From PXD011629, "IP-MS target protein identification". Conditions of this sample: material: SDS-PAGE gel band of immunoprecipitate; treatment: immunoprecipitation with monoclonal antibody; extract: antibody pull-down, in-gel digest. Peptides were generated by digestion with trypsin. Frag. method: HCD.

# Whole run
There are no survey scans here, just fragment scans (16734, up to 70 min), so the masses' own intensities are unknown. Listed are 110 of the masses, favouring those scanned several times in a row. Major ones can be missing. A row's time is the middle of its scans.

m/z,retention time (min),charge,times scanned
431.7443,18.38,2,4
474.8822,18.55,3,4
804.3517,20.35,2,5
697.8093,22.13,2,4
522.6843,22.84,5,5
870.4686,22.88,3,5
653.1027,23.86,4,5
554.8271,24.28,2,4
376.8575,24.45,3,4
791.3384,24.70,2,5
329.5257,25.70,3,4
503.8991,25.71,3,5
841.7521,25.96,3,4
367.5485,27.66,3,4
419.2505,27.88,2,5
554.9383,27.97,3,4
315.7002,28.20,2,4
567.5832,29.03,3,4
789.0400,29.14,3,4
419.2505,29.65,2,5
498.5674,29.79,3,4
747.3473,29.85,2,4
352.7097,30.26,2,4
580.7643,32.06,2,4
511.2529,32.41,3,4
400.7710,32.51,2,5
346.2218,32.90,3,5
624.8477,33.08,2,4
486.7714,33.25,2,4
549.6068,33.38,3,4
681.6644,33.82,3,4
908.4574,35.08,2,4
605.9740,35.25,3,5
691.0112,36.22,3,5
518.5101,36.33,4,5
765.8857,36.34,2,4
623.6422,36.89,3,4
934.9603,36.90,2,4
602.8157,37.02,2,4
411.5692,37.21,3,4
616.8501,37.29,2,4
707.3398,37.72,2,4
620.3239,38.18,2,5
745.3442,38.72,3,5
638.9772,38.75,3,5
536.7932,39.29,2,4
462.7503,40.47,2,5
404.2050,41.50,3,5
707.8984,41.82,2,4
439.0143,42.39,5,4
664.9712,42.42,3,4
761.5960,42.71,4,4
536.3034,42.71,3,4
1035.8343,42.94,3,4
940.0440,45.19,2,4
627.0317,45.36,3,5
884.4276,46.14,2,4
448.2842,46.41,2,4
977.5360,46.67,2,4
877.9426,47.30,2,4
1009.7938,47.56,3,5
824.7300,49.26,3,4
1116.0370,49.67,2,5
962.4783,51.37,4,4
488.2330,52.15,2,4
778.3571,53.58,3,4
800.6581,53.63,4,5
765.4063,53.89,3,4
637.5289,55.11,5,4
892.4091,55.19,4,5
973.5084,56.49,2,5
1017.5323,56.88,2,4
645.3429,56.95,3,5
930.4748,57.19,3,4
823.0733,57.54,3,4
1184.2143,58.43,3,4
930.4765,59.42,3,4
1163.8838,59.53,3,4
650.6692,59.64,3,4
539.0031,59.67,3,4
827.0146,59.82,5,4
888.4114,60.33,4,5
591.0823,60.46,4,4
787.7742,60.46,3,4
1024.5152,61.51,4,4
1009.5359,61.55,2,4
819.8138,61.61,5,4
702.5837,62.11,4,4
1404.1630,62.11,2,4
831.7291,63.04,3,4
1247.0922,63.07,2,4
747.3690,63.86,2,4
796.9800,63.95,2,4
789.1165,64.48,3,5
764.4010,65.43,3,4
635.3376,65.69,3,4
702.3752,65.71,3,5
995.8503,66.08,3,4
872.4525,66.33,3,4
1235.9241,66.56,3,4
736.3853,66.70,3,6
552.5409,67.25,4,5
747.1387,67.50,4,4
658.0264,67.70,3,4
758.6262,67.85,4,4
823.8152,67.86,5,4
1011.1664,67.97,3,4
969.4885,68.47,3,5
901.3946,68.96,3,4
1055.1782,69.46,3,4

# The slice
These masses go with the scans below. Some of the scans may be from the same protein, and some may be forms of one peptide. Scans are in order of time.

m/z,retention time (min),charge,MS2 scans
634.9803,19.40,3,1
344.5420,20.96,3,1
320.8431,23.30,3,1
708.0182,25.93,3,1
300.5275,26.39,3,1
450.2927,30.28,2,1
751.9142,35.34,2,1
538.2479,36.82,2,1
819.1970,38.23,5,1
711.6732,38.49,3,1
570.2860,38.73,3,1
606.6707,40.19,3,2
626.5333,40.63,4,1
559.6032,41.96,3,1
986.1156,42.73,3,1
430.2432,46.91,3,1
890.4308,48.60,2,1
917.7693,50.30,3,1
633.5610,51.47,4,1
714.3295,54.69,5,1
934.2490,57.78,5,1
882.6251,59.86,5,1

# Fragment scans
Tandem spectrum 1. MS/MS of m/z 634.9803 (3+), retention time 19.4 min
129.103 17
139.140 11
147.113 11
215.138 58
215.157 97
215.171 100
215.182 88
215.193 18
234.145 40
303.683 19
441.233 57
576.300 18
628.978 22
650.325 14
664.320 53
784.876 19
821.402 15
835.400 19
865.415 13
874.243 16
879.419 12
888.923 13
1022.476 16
Top hit: RVQRPEDASGGSSPSGTSK
Match confidence: 90%
Next best: none
Assignments: 441.23 [b7++], 664.32 [b13++], 234.15 [y2], 628.98 [parent-H2O+++], 835.40 [b17++], 784.88 [b16++], 576.30 [y6], 129.10 [y1-H2O], 1022.48 [y12], 147.11 [y1]

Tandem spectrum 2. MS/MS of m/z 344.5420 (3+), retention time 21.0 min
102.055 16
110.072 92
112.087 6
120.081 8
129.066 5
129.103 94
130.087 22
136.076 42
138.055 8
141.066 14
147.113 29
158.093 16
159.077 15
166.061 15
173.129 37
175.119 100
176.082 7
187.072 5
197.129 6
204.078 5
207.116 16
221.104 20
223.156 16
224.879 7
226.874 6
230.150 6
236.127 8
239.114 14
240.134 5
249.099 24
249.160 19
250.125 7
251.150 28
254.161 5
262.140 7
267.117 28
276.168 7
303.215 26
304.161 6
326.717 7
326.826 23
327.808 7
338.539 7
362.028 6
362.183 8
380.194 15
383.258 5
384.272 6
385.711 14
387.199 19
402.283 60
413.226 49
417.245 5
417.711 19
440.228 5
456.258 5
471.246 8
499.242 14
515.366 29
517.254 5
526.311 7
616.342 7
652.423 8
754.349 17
Top hit: EHLHIVKR
Match confidence: 99%
Next best: none
Assignments: 175.12 [y1], 110.07 [immonium H], 402.28 [y3], 515.37 [y4], 303.22 [y2], 249.10 [b2-H2O], 102.06 [a1], 158.09 [y1-NH3], 380.19 [b3], 499.24 [b4-H2O], 239.11 [a2], 362.18 [b3-H2O], 652.42 [y5], 338.54 [parent-H2O+++], 326.72 [y5++], 250.13 [b4-H2O++], 384.27 [y3-H2O], 112.09 [immonium R-NH3], 383.26 [y6++], 517.25 [b4]

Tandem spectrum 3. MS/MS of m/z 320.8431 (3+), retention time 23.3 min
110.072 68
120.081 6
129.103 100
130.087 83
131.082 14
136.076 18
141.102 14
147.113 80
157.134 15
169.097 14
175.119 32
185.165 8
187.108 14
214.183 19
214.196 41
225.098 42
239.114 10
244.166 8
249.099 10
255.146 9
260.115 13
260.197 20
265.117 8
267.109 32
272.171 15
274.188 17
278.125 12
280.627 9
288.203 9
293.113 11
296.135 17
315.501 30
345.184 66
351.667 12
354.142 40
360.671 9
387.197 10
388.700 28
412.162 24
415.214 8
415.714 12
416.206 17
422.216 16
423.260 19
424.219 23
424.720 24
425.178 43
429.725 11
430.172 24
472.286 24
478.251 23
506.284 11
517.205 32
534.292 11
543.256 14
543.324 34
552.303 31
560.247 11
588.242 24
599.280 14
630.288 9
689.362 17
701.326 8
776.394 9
Top hit: LASHEYLK
Match confidence: 99%
Next best: none
Assignments: 129.10 [y1-H2O], 130.09 [y1-NH3], 147.11 [y1], 110.07 [immonium H], 345.18 [y5++], 425.18 [internal ASHE], 354.14 [internal SHE], 517.21 [internal SHEY], 552.30 [y4], 388.70 [y6++], 412.16 [internal HEY-H2O], 430.17 [internal HEY], 424.72 [y7++ 13C], 424.22 [y7++], 260.20 [y2], 423.26 [y3], 136.08 [immonium Y], 689.36 [y5], 296.14 [internal ASH], 157.13 [a2], 543.26 [internal HEYL], 278.13 [internal ASH-H2O], 534.29 [y4-H2O], 776.39 [y6], 244.17 [a3], 415.21 [y7-H2O++], 701.33 [b6]

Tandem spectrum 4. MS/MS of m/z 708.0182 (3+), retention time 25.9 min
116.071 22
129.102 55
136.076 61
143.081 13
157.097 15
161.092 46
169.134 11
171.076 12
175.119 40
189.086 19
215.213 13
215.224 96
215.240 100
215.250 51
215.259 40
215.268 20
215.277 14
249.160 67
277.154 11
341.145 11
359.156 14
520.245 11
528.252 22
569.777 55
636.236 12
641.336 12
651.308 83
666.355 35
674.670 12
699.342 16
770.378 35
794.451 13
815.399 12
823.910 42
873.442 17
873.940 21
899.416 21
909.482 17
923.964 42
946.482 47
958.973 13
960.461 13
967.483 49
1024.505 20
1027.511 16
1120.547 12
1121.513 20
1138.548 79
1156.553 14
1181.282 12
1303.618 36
Top hit: TSSTVNTKFEKEELESHR
Match confidence: 99%
Next best: none
Assignments: 1138.55 [y9-H2O], 569.78 [y9-H2O++], 967.48 [y16++], 161.09 [a2], 923.96 [y15++], 823.91 [y13++], 175.12 [y1], 1303.62 [y10], 770.38 [y6], 528.25 [y4], 873.94 [y14++ 13C], 899.42 [y7], 189.09 [b2], 873.44 [y14++], 1027.51 [y8], 1156.55 [y9], 359.16 [b4-H2O], 958.97 [y16-NH3++], 641.34 [y5], 815.40 [y13-NH3++], 171.08 [b2-H2O]

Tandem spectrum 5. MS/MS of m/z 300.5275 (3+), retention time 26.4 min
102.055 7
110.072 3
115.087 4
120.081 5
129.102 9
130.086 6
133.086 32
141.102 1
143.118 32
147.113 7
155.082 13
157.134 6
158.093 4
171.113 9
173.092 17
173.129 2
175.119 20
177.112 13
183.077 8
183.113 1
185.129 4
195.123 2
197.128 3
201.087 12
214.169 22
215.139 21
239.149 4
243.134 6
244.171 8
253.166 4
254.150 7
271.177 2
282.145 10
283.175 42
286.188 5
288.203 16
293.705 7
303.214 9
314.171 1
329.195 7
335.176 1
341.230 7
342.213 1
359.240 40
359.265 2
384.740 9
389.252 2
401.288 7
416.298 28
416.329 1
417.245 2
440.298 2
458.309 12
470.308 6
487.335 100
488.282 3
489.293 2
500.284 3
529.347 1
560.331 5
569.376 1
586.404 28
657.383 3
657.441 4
Top hit: LEAVALRK
Match confidence: 99%
Next best: none
Assignments: 487.34 [y4], 416.30 [y3], 586.40 [y5], 215.14 [a2], 384.74 [y7-H2O++], 129.10 [y1-H2O], 303.21 [y2], 244.17 [y4++], 102.06 [immonium E], 341.23 [internal ALR], 147.11 [y1], 293.71 [y5++], 130.09 [y1-NH3], 470.31 [y4-NH3], 243.13 [b2], 286.19 [y2-NH3], 657.44 [y6], 440.30 [internal VALR], 314.17 [b3], 569.38 [y5-NH3]

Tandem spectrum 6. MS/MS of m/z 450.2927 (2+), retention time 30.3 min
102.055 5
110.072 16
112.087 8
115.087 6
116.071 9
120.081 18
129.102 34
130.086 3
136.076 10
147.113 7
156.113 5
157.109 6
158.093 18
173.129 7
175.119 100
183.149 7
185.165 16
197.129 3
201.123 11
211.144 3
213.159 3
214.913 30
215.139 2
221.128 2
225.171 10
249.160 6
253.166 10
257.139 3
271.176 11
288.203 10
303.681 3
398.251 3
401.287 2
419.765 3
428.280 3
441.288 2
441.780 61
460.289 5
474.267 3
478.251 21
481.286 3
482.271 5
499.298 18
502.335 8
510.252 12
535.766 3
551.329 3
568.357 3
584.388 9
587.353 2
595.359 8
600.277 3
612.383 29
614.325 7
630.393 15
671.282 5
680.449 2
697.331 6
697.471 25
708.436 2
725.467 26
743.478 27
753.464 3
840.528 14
Top hit: RLQTLLR
Match confidence: 99%
Next best: none
Assignments: 175.12 [y1], 441.78 [parent-NH3++], 612.38 [b5], 743.48 [y6], 725.47 [b6], 697.47 [a6], 499.30 [b4], 158.09 [y1-NH3], 630.39 [y5], 271.18 [y2-NH3], 288.20 [y2], 253.17 [b2-NH3], 584.39 [a5], 112.09 [immonium R-NH3], 595.36 [b5-NH3], 502.34 [y4], 157.11 [y1-H2O], 482.27 [b4-NH3], 398.25 [b3], 197.13 [internal TL-H2O], 481.29 [b4-H2O], 708.44 [b6-NH3], 401.29 [y3], 215.14 [internal TL], 441.29 [parent-H2O++]

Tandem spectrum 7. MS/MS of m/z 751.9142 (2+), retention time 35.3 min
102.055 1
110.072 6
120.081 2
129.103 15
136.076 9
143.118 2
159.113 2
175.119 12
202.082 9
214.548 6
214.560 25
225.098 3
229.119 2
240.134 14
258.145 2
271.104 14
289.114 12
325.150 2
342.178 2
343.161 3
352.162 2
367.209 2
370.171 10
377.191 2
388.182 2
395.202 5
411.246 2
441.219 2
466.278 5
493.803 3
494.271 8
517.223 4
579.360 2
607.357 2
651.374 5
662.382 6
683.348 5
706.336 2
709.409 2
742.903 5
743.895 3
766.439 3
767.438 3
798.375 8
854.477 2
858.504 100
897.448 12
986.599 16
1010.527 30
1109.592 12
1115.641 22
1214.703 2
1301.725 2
Top hit: SNSVEKPVSSILSR
Match confidence: 99%
Next best: none
Assignments: 858.50 [y8], 1115.64 [y10], 986.60 [y9], 271.10 [b3-H2O], 240.13 [internal EK-H2O], 289.11 [b3], 175.12 [y1], 370.17 [b4-H2O], 202.08 [b2], 662.38 [y6], 651.37 [y12++], 742.90 [parent-H2O++], 517.22 [b5], 493.80 [y9++], 1214.70 [y11], 388.18 [b4], 258.15 [internal EK], 229.12 [internal VE], 102.06 [immonium E]

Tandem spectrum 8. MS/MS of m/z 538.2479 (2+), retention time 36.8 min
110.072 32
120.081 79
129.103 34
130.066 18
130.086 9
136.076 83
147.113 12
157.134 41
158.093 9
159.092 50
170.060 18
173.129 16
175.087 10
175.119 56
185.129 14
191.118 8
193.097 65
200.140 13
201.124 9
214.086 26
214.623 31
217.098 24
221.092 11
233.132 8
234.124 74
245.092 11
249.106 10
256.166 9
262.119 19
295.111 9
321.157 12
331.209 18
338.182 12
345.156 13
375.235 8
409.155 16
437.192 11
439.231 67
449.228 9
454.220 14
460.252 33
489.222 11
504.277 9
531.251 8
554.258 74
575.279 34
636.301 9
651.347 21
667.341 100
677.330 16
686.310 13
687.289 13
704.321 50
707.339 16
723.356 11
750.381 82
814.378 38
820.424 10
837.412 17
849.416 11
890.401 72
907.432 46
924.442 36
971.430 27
Top hit: NFM(ox)IDTYR
Match confidence: 99%
Next best: none
Assignments: 667.34 [y5], 136.08 [immonium Y], 750.38 [y6-CH4SO], 120.08 [immonium F], 234.12 [a2], 554.26 [y4], 439.23 [y3], 175.12 [y1], 814.38 [y6], 262.12 [b2], 409.16 [b3], 345.16 [b3-CH4SO], 321.16 [y2-NH3], 338.18 [y2], 245.09 [b2-NH3], 158.09 [y1-NH3]
Apparently also in the isolation window: GYAFNHSADFETVR [z=3] - 221.09 [b2], 375.24 [y3], 504.28 [y4], 651.35 [y5], 837.41 [y7], 924.44 [y8]

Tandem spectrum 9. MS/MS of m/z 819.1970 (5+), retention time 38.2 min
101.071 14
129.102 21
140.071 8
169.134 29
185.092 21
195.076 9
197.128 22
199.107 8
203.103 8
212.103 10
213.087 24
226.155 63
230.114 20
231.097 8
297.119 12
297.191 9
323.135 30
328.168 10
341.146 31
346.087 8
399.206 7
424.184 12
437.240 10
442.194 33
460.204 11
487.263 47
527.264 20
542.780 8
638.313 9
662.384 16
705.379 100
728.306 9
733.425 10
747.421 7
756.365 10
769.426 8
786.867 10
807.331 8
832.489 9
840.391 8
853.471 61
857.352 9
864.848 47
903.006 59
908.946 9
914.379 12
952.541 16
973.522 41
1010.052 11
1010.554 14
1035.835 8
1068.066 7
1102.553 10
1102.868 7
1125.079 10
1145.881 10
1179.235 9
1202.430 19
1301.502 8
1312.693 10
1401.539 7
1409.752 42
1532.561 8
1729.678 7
Top hit: no confident match
Seems to contain ions of: ETQTPVMAQPKEDEEEDDDVVAPKPPIEPEEEKTLK [z=5] - 231.10 [b2], 460.20 [b4], 747.42 [y6], 973.52 [y8], 1312.69 [y11], 1409.75 [y12]

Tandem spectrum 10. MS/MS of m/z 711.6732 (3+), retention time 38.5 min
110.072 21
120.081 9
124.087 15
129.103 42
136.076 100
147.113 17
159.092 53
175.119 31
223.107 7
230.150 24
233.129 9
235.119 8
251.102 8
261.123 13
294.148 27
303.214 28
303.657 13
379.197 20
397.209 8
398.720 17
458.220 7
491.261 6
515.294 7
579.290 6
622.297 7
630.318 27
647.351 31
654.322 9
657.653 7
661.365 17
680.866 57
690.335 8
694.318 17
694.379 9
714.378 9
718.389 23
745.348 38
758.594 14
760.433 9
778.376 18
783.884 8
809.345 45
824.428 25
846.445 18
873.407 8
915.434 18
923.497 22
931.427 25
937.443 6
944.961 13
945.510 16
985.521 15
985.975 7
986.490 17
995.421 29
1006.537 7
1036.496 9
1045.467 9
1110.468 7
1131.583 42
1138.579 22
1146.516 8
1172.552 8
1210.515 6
Top hit: no reliable match

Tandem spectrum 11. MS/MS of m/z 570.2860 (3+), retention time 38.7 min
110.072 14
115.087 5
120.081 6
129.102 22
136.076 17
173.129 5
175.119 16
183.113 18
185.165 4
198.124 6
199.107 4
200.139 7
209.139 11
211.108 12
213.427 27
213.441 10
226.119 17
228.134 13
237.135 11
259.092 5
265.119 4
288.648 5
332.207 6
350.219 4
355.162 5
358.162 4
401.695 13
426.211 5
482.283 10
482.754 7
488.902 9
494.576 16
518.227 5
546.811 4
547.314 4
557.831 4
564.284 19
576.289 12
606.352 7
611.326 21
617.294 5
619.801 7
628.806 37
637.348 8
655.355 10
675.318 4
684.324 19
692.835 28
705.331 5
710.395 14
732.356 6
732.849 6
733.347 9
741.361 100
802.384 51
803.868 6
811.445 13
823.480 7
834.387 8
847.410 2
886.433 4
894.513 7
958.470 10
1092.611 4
Top hit: LNPQEYLTSTAC(cam)RR
Match confidence: 99%
Next best: none
Assignments: 741.36 [y12++], 628.81 [y10++], 692.84 [y11++], 684.32 [y11-NH3++], 564.28 [y9++], 136.08 [immonium Y], 226.12 [internal PQ], 494.58 [y12+++], 175.12 [y1], 228.13 [b2], 211.11 [b2-NH3], 733.35 [y6-NH3], 834.39 [y7-NH3], 200.14 [a2], 482.75 [y8++], 619.80 [y10-H2O++], 732.85 [y12-NH3++], 198.12 [internal PQ-CO], 732.36 [y6-H2O], 426.21 [y7++], 355.16 [internal PQE]
Apparently also in the isolation window: MKEEVPTALVEAHVR [z=3] - 482.28 [y4], 518.23 [b4], 611.33 [y5], 617.29 [b5], 710.40 [y6], 823.48 [y7], 886.43 [b8], 894.51 [y8], 1092.61 [y10]

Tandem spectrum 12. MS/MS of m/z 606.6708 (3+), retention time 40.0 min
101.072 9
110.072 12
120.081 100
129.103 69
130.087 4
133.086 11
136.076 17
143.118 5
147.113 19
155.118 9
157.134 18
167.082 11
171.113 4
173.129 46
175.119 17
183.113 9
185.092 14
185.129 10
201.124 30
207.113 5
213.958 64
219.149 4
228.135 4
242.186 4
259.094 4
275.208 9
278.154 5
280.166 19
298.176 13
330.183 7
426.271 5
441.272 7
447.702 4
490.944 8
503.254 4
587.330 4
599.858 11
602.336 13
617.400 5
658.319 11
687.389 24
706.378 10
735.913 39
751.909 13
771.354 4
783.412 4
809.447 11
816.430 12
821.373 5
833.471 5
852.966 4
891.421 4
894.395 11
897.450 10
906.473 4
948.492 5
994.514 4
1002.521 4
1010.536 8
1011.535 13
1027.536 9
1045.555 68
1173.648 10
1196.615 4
Top hit: LSFPSIKPDTDQTLKK
Match confidence: 99%
Next best: none
Assignments: 120.08 [immonium F], 129.10 [y1-H2O], 1045.56 [y9], 173.13 [a2], 735.91 [y13++], 201.12 [b2], 687.39 [y12++], 147.11 [y1], 280.17 [internal PSI-H2O], 185.09 [internal PS], 298.18 [internal PSI], 167.08 [internal PS-H2O], 809.45 [y14++], 1173.65 [y10], 183.11 [b2-H2O], 101.07 [immonium Q], 275.21 [y2], 1027.54 [y9-H2O], 490.94 [y13+++], 330.18 [b3-H2O], 426.27 [internal PSIK], 833.47 [y7], 948.49 [y8], 617.40 [y5], 130.09 [y1-NH3], 852.97 [y15++], 242.19 [internal IK], 587.33 [y10++]

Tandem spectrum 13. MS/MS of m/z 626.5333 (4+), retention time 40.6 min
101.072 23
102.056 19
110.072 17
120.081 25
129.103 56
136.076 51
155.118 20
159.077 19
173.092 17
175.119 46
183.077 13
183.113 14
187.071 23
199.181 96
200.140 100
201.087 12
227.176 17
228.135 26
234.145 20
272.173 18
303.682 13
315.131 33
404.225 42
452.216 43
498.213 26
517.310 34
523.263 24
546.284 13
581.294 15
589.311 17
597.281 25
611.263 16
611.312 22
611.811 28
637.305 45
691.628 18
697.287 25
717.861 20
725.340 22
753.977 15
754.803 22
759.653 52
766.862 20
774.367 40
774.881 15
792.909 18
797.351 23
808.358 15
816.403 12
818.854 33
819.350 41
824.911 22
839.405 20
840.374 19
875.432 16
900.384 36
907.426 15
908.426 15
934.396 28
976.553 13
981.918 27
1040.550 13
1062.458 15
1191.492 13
Top hit: LLGEQYYKDAMEQC(cam)HNYNAR
Match confidence: 99%
Next best: none
Assignments: 199.18 [a2], 759.65 [y18+++], 136.08 [immonium Y], 175.12 [y1], 637.31 [y5], 819.35 [y13++ 13C], 774.37 [y6], 900.38 [y14++], 818.85 [y13++], 315.13 [internal GEQ], 934.40 [y7], 981.92 [y15++], 697.29 [y11++], 523.26 [y4], 101.07 [immonium Q], 797.35 [y19+++], 754.80 [y12++], 102.06 [immonium E], 110.07 [immonium H], 227.18 [b2], 1062.46 [y8], 1191.49 [y9]

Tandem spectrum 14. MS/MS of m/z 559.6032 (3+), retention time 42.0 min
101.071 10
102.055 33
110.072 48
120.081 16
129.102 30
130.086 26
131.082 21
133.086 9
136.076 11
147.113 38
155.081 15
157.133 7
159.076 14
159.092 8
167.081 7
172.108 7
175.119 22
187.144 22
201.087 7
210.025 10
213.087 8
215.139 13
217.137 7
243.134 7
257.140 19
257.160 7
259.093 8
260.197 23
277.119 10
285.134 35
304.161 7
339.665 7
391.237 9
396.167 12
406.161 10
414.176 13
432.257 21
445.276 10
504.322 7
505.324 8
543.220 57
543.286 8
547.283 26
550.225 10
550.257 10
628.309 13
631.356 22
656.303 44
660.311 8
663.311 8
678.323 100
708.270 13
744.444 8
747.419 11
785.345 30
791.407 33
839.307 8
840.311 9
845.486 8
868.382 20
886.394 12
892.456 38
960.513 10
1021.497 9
Top hit: HFEELETIMDREK
Match confidence: 99%
Next best: none
Assignments: 678.32 [y5], 543.22 [b4], 110.07 [immonium H], 656.30 [b5], 147.11 [y1], 892.46 [y7], 285.13 [b2], 791.41 [y6], 102.06 [immonium E], 129.10 [y1-H2O], 785.35 [b6], 130.09 [y1-NH3], 547.28 [y4], 187.14 [internal TI-CO], 432.26 [y3], 868.38 [b7-H2O], 257.14 [a2], 120.08 [immonium F], 215.14 [internal TI], 628.31 [a5], 414.18 [b3], 396.17 [b3-H2O], 886.39 [b7], 406.16 [internal FEE], 277.12 [internal FE], 1021.50 [y8], 259.09 [internal EE], 660.31 [y5-H2O], 339.67 [y5++], 243.13 [internal EL]

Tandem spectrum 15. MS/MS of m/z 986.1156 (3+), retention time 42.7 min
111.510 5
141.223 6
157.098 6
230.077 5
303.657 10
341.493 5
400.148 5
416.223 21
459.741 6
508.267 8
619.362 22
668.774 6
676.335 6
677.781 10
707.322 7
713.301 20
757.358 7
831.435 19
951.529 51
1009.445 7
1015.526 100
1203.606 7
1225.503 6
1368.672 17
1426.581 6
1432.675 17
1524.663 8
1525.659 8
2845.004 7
Top hit: DM(ox)PHPLAGSSSEEAVGGDSTPSPDLLM(ox)AR
Match confidence: 90%
Next best: none
Assignments: 1015.53 [y9], 951.53 [y9-CH4SO], 619.36 [y5], 416.22 [y7++], 713.30 [b14++], 831.44 [y7], 1432.68 [y14], 1368.67 [y14-CH4SO], 677.78 [b13++], 1525.66 [b15 13C], 508.27 [y9++], 1524.66 [b15], 1009.45 [b10], 1203.61 [y11], 707.32 [b6], 459.74 [y8++], 157.10 [internal VG], 1225.50 [b12], 668.77 [b13-H2O++], 230.08 [internal GGD]

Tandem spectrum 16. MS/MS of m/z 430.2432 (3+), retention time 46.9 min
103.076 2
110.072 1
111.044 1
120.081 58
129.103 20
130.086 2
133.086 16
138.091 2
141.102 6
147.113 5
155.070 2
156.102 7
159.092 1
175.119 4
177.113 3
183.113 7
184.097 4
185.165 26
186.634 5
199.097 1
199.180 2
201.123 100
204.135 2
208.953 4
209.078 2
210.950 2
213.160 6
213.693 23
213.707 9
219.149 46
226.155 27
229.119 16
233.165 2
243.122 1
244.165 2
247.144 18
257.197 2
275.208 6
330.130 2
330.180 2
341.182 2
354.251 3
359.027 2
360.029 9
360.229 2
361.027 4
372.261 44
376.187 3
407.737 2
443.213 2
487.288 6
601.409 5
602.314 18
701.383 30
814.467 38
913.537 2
Top hit: DLFVIVDDPKK
Match confidence: 99%
Next best: none
Assignments: 201.12 [a2], 120.08 [immonium F], 219.15 [internal FV-CO], 372.26 [y3], 814.47 [y7], 701.38 [y6], 226.16 [internal PK], 185.17 [internal VI-CO], 129.10 [y1-H2O], 247.14 [internal FV], 602.31 [y5], 229.12 [b2], 487.29 [y4], 213.16 [internal VI], 275.21 [y2], 147.11 [y1], 186.63 [y3++], 354.25 [y3-H2O], 376.19 [b3], 130.09 [y1-NH3], 913.54 [y8], 360.23 [internal LFV], 330.13 [internal VDD], 341.18 [internal DPK], 443.21 [internal IVDD], 257.20 [y2-H2O], 407.74 [y7++]

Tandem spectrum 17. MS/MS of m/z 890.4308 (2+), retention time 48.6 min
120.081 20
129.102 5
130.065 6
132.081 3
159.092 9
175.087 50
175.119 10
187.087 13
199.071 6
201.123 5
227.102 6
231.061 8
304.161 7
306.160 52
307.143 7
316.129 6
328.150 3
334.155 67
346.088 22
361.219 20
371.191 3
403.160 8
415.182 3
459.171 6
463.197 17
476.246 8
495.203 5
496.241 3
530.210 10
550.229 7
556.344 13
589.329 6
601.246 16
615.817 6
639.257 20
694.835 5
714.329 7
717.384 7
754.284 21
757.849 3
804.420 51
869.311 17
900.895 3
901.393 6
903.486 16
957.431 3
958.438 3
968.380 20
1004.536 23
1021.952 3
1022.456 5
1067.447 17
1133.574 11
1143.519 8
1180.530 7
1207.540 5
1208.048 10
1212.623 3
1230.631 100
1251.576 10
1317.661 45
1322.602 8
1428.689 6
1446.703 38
Top hit: FWESPETVSQLDSVR
Match confidence: 99%
Next best: none
Assignments: 1230.63 [y11], 334.16 [b2], 306.16 [a2], 804.42 [y7], 1317.66 [y12], 1446.70 [y13], 1004.54 [y9], 361.22 [y3], 120.08 [immonium F], 463.20 [b3], 903.49 [y8], 1133.57 [y10], 175.12 [y1], 159.09 [immonium W], 476.25 [y4], 403.16 [internal WES], 550.23 [b4], 717.38 [y6], 615.82 [y11++], 589.33 [y5], 1428.69 [y13-H2O], 316.13 [internal WE], 227.10 [internal PE], 201.12 [internal TV], 415.18 [internal SPET], 1212.62 [y11-H2O], 958.44 [b8-H2O], 328.15 [internal PET]

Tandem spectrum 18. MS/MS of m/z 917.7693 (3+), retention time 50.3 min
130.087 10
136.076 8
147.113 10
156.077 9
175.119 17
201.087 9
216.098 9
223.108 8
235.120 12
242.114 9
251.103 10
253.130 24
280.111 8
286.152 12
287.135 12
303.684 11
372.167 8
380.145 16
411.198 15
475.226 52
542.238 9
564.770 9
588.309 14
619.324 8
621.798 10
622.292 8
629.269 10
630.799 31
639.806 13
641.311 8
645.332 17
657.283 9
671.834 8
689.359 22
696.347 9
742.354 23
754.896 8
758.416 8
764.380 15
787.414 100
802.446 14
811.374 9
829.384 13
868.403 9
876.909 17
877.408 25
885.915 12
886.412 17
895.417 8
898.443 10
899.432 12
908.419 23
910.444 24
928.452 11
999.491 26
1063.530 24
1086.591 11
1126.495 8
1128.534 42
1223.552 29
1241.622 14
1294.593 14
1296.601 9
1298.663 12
Top hit: not identified

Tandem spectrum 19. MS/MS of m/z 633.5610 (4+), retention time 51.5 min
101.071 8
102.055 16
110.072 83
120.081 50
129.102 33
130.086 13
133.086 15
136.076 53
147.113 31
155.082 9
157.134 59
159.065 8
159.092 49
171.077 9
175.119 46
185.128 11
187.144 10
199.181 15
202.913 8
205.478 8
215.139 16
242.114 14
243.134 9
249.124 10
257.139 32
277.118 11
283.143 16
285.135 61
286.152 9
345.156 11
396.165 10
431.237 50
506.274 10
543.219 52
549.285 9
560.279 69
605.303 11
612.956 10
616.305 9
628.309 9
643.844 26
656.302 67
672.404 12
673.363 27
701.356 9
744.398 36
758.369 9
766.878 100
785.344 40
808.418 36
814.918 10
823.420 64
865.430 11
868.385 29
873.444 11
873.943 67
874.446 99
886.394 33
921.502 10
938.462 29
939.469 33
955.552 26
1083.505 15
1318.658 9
Compared with scan 14, this peptide measures about 854.43 Da heavier. Recurring here: scan 14's b2, b4, b5, b6 and b7. Moved by the same mass, divided by the ion's charge: scan 14's y5++ to 766.88 (y12++ here).
Top hit: HFEELETIMDREKEALEQQR
Match confidence: 99%
Next best: none
Assignments: 766.88 [y12++], 874.45 [y14++ 13C], 110.07 [immonium H], 560.28 [y4], 873.94 [y14++], 656.30 [b5], 823.42 [y13++], 285.14 [b2], 157.13 [internal AL-CO], 543.22 [b4], 120.08 [immonium F], 431.24 [y3], 175.12 [y1], 785.34 [b6], 744.40 [y6], 886.39 [b7], 257.14 [a2], 868.39 [b7-H2O], 938.46 [y15++], 673.36 [y5], 643.84 [y10++], 215.14 [internal TI], 102.06 [immonium E], 277.12 [internal FE], 865.43 [y14-NH3++], 185.13 [internal AL], 873.44 [y7], 249.12 [internal FE-CO], 187.14 [internal TI-CO], 396.17 [b3-H2O], 549.29 [y13+++], 628.31 [a5], 701.36 [y11++], 286.15 [y2-NH3], 758.37 [y12-NH3++], 243.13 [internal EL], 101.07 [immonium Q]

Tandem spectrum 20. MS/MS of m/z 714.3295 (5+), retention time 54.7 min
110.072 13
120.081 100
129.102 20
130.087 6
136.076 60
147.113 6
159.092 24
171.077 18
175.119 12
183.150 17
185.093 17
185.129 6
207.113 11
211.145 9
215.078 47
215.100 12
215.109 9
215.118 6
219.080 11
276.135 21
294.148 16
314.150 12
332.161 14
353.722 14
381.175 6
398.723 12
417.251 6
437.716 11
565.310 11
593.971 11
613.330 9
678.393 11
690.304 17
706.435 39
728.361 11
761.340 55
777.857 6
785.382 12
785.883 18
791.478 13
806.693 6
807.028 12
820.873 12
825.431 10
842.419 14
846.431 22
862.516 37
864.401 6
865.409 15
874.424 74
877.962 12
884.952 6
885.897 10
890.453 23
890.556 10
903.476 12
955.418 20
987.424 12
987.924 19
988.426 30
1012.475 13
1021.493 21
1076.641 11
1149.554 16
Top hit: not identified

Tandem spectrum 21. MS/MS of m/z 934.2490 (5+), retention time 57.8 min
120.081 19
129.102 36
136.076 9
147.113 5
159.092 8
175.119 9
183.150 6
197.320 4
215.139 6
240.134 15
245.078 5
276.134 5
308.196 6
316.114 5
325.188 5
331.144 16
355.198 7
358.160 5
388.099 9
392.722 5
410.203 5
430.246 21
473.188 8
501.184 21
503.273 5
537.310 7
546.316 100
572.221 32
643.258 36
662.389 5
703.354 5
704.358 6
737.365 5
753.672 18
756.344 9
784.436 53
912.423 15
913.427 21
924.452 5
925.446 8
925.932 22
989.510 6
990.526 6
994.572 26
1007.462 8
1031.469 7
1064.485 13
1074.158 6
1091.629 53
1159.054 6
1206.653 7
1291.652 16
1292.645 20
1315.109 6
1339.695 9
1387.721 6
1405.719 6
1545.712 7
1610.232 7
Top hit: EKQVLVHWGFYPDSYDTWVHSN(deam)DVDAEIEDPPIPEKPWK
Match confidence: 55%
Next best: EKQVLVHWGFYPDSYDTWVHSNDVDAEIEDPPIPEKPWK selected as M+1 (prob. 25%)
The 1 Da shift has two readings: isotope or deamidation.
Assignments for the leading candidate: 546.32 [y9++], 784.44 [y6], 1091.63 [y9], 129.10 [y1-H2O], 994.57 [y8], 430.25 [y3], 120.08 [immonium F], 240.13 [b2-H2O], 136.08 [immonium Y], 159.09 [immonium W], 925.45 [b15++], 1545.71 [b26++], 537.31 [y9-H2O++], 1206.65 [y10], 1610.23 [b27++], 355.20 [internal PEK], 1387.72 [b11], 1159.05 [y20++], 308.20 [internal PPI], 392.72 [y6++], 662.39 [internal PPIPEK], 358.16 [internal IED], 245.08 [internal ED], 316.11 [internal DAE], 147.11 [y1]

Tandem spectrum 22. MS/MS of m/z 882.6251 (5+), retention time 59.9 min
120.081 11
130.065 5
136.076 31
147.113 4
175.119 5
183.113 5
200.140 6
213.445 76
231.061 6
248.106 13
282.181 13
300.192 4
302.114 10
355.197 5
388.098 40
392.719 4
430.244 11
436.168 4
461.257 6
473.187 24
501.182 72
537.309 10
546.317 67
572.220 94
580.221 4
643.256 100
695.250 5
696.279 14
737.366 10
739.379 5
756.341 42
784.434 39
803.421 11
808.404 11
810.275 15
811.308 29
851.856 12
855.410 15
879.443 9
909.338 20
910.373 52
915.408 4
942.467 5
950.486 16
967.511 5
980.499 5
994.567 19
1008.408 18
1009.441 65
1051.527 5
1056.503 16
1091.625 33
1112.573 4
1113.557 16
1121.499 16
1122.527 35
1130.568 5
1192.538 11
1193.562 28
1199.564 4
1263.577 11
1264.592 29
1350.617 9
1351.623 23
Top hit: QVLVHWGFYPDSYDTWVHSNDVDAEIEDPPIPEKPWK
Match confidence: 60%
Next best: none
Assignments: 546.32 [y9++], 784.43 [y6], 1091.63 [y9], 136.08 [immonium Y], 994.57 [y8], 950.49 [b8-NH3], 1113.56 [b9-NH3], 120.08 [immonium F], 803.42 [b7-NH3], 430.24 [y3], 537.31 [y9-H2O++], 200.14 [a2], 1130.57 [b9], 980.50 [y17-H2O++], 967.51 [b8], 355.20 [internal PEK], 147.11 [y1], 1199.56 [y21-NH3++], 1112.57 [b9-H2O], 392.72 [y6++]

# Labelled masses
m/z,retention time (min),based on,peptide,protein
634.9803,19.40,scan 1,RVQRPEDASGGSSPSGTSK,EVL
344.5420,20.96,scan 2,EHLHIVKR,LMAN1
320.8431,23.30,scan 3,LASHEYLK,MFGE8
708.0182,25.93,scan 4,TSSTVNTKFEKEELESHR,SLC4A7
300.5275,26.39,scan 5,LEAVALRK,SNX30
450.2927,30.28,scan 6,RLQTLLR,WDR26 (or a close relative)
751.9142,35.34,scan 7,SNSVEKPVSSILSR,EVL
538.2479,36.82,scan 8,NFM(ox)IDTYR,SMARCC1 (or a close relative)
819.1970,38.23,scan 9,not assigned,-
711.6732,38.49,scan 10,not assigned,-
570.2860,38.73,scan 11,LNPQEYLTSTAC(cam)RR,SMARCC1 (or a close relative)
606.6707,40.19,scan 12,LSFPSIKPDTDQTLKK,DPF2
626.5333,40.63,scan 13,LLGEQYYKDAMEQC(cam)HNYNAR,DPF2
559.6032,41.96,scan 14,HFEELETIMDREK,SMARCC1
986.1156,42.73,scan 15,DM(ox)PHPLAGSSSEEAVGGDSTPSPDLLM(ox)AR,SNX30
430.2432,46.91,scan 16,DLFVIVDDPKK,SNX30
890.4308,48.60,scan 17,FWESPETVSQLDSVR,SMARCC1
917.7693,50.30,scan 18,not assigned,-
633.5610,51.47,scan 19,HFEELETIMDREKEALEQQR,SMARCC1
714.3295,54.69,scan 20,not assigned,-
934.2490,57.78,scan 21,EKQVLVHWGFYPDSYDTWVHSN(deam)DVDAEIEDPPIPEKPWK (uncertain),"SMARCC1, if the peptide is right"
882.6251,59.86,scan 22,QVLVHWGFYPDSYDTWVHSNDVDAEIEDPPIPEKPWK (uncertain),"SMARCC1, if the peptide is right"

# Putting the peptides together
- Scans 1 and 7: 2 peptides of Ena/VASP-like protein (EVL, Q9UI08, Homo sapiens). These scans cover residues 234-252 and 329-342 of its 416 residues.
- Scans 5, 15 and 16: 3 peptides of Sorting nexin-30 (SNX30, Q5VWJ9, Homo sapiens). These scans cover residues 19-47, 90-100 and 355-362 of its 437 residues.
- Scans 8, 11, 14, 17 and 19: 5 peptides of SWI/SNF complex subunit SMARCC1 (SMARCC1, Q92922, Homo sapiens). These scans cover residues 42-56, 492-513 and 913-932 of its 1105 residues. 2 of the peptides could also come from a close relative. Scans 21 and 22 may belong here too.
- Scans 12 and 13: 2 peptides of Zinc finger protein ubi-d4 (DPF2, Q92785, Homo sapiens). These scans cover residues 11-30 and 93-108 of its 391 residues.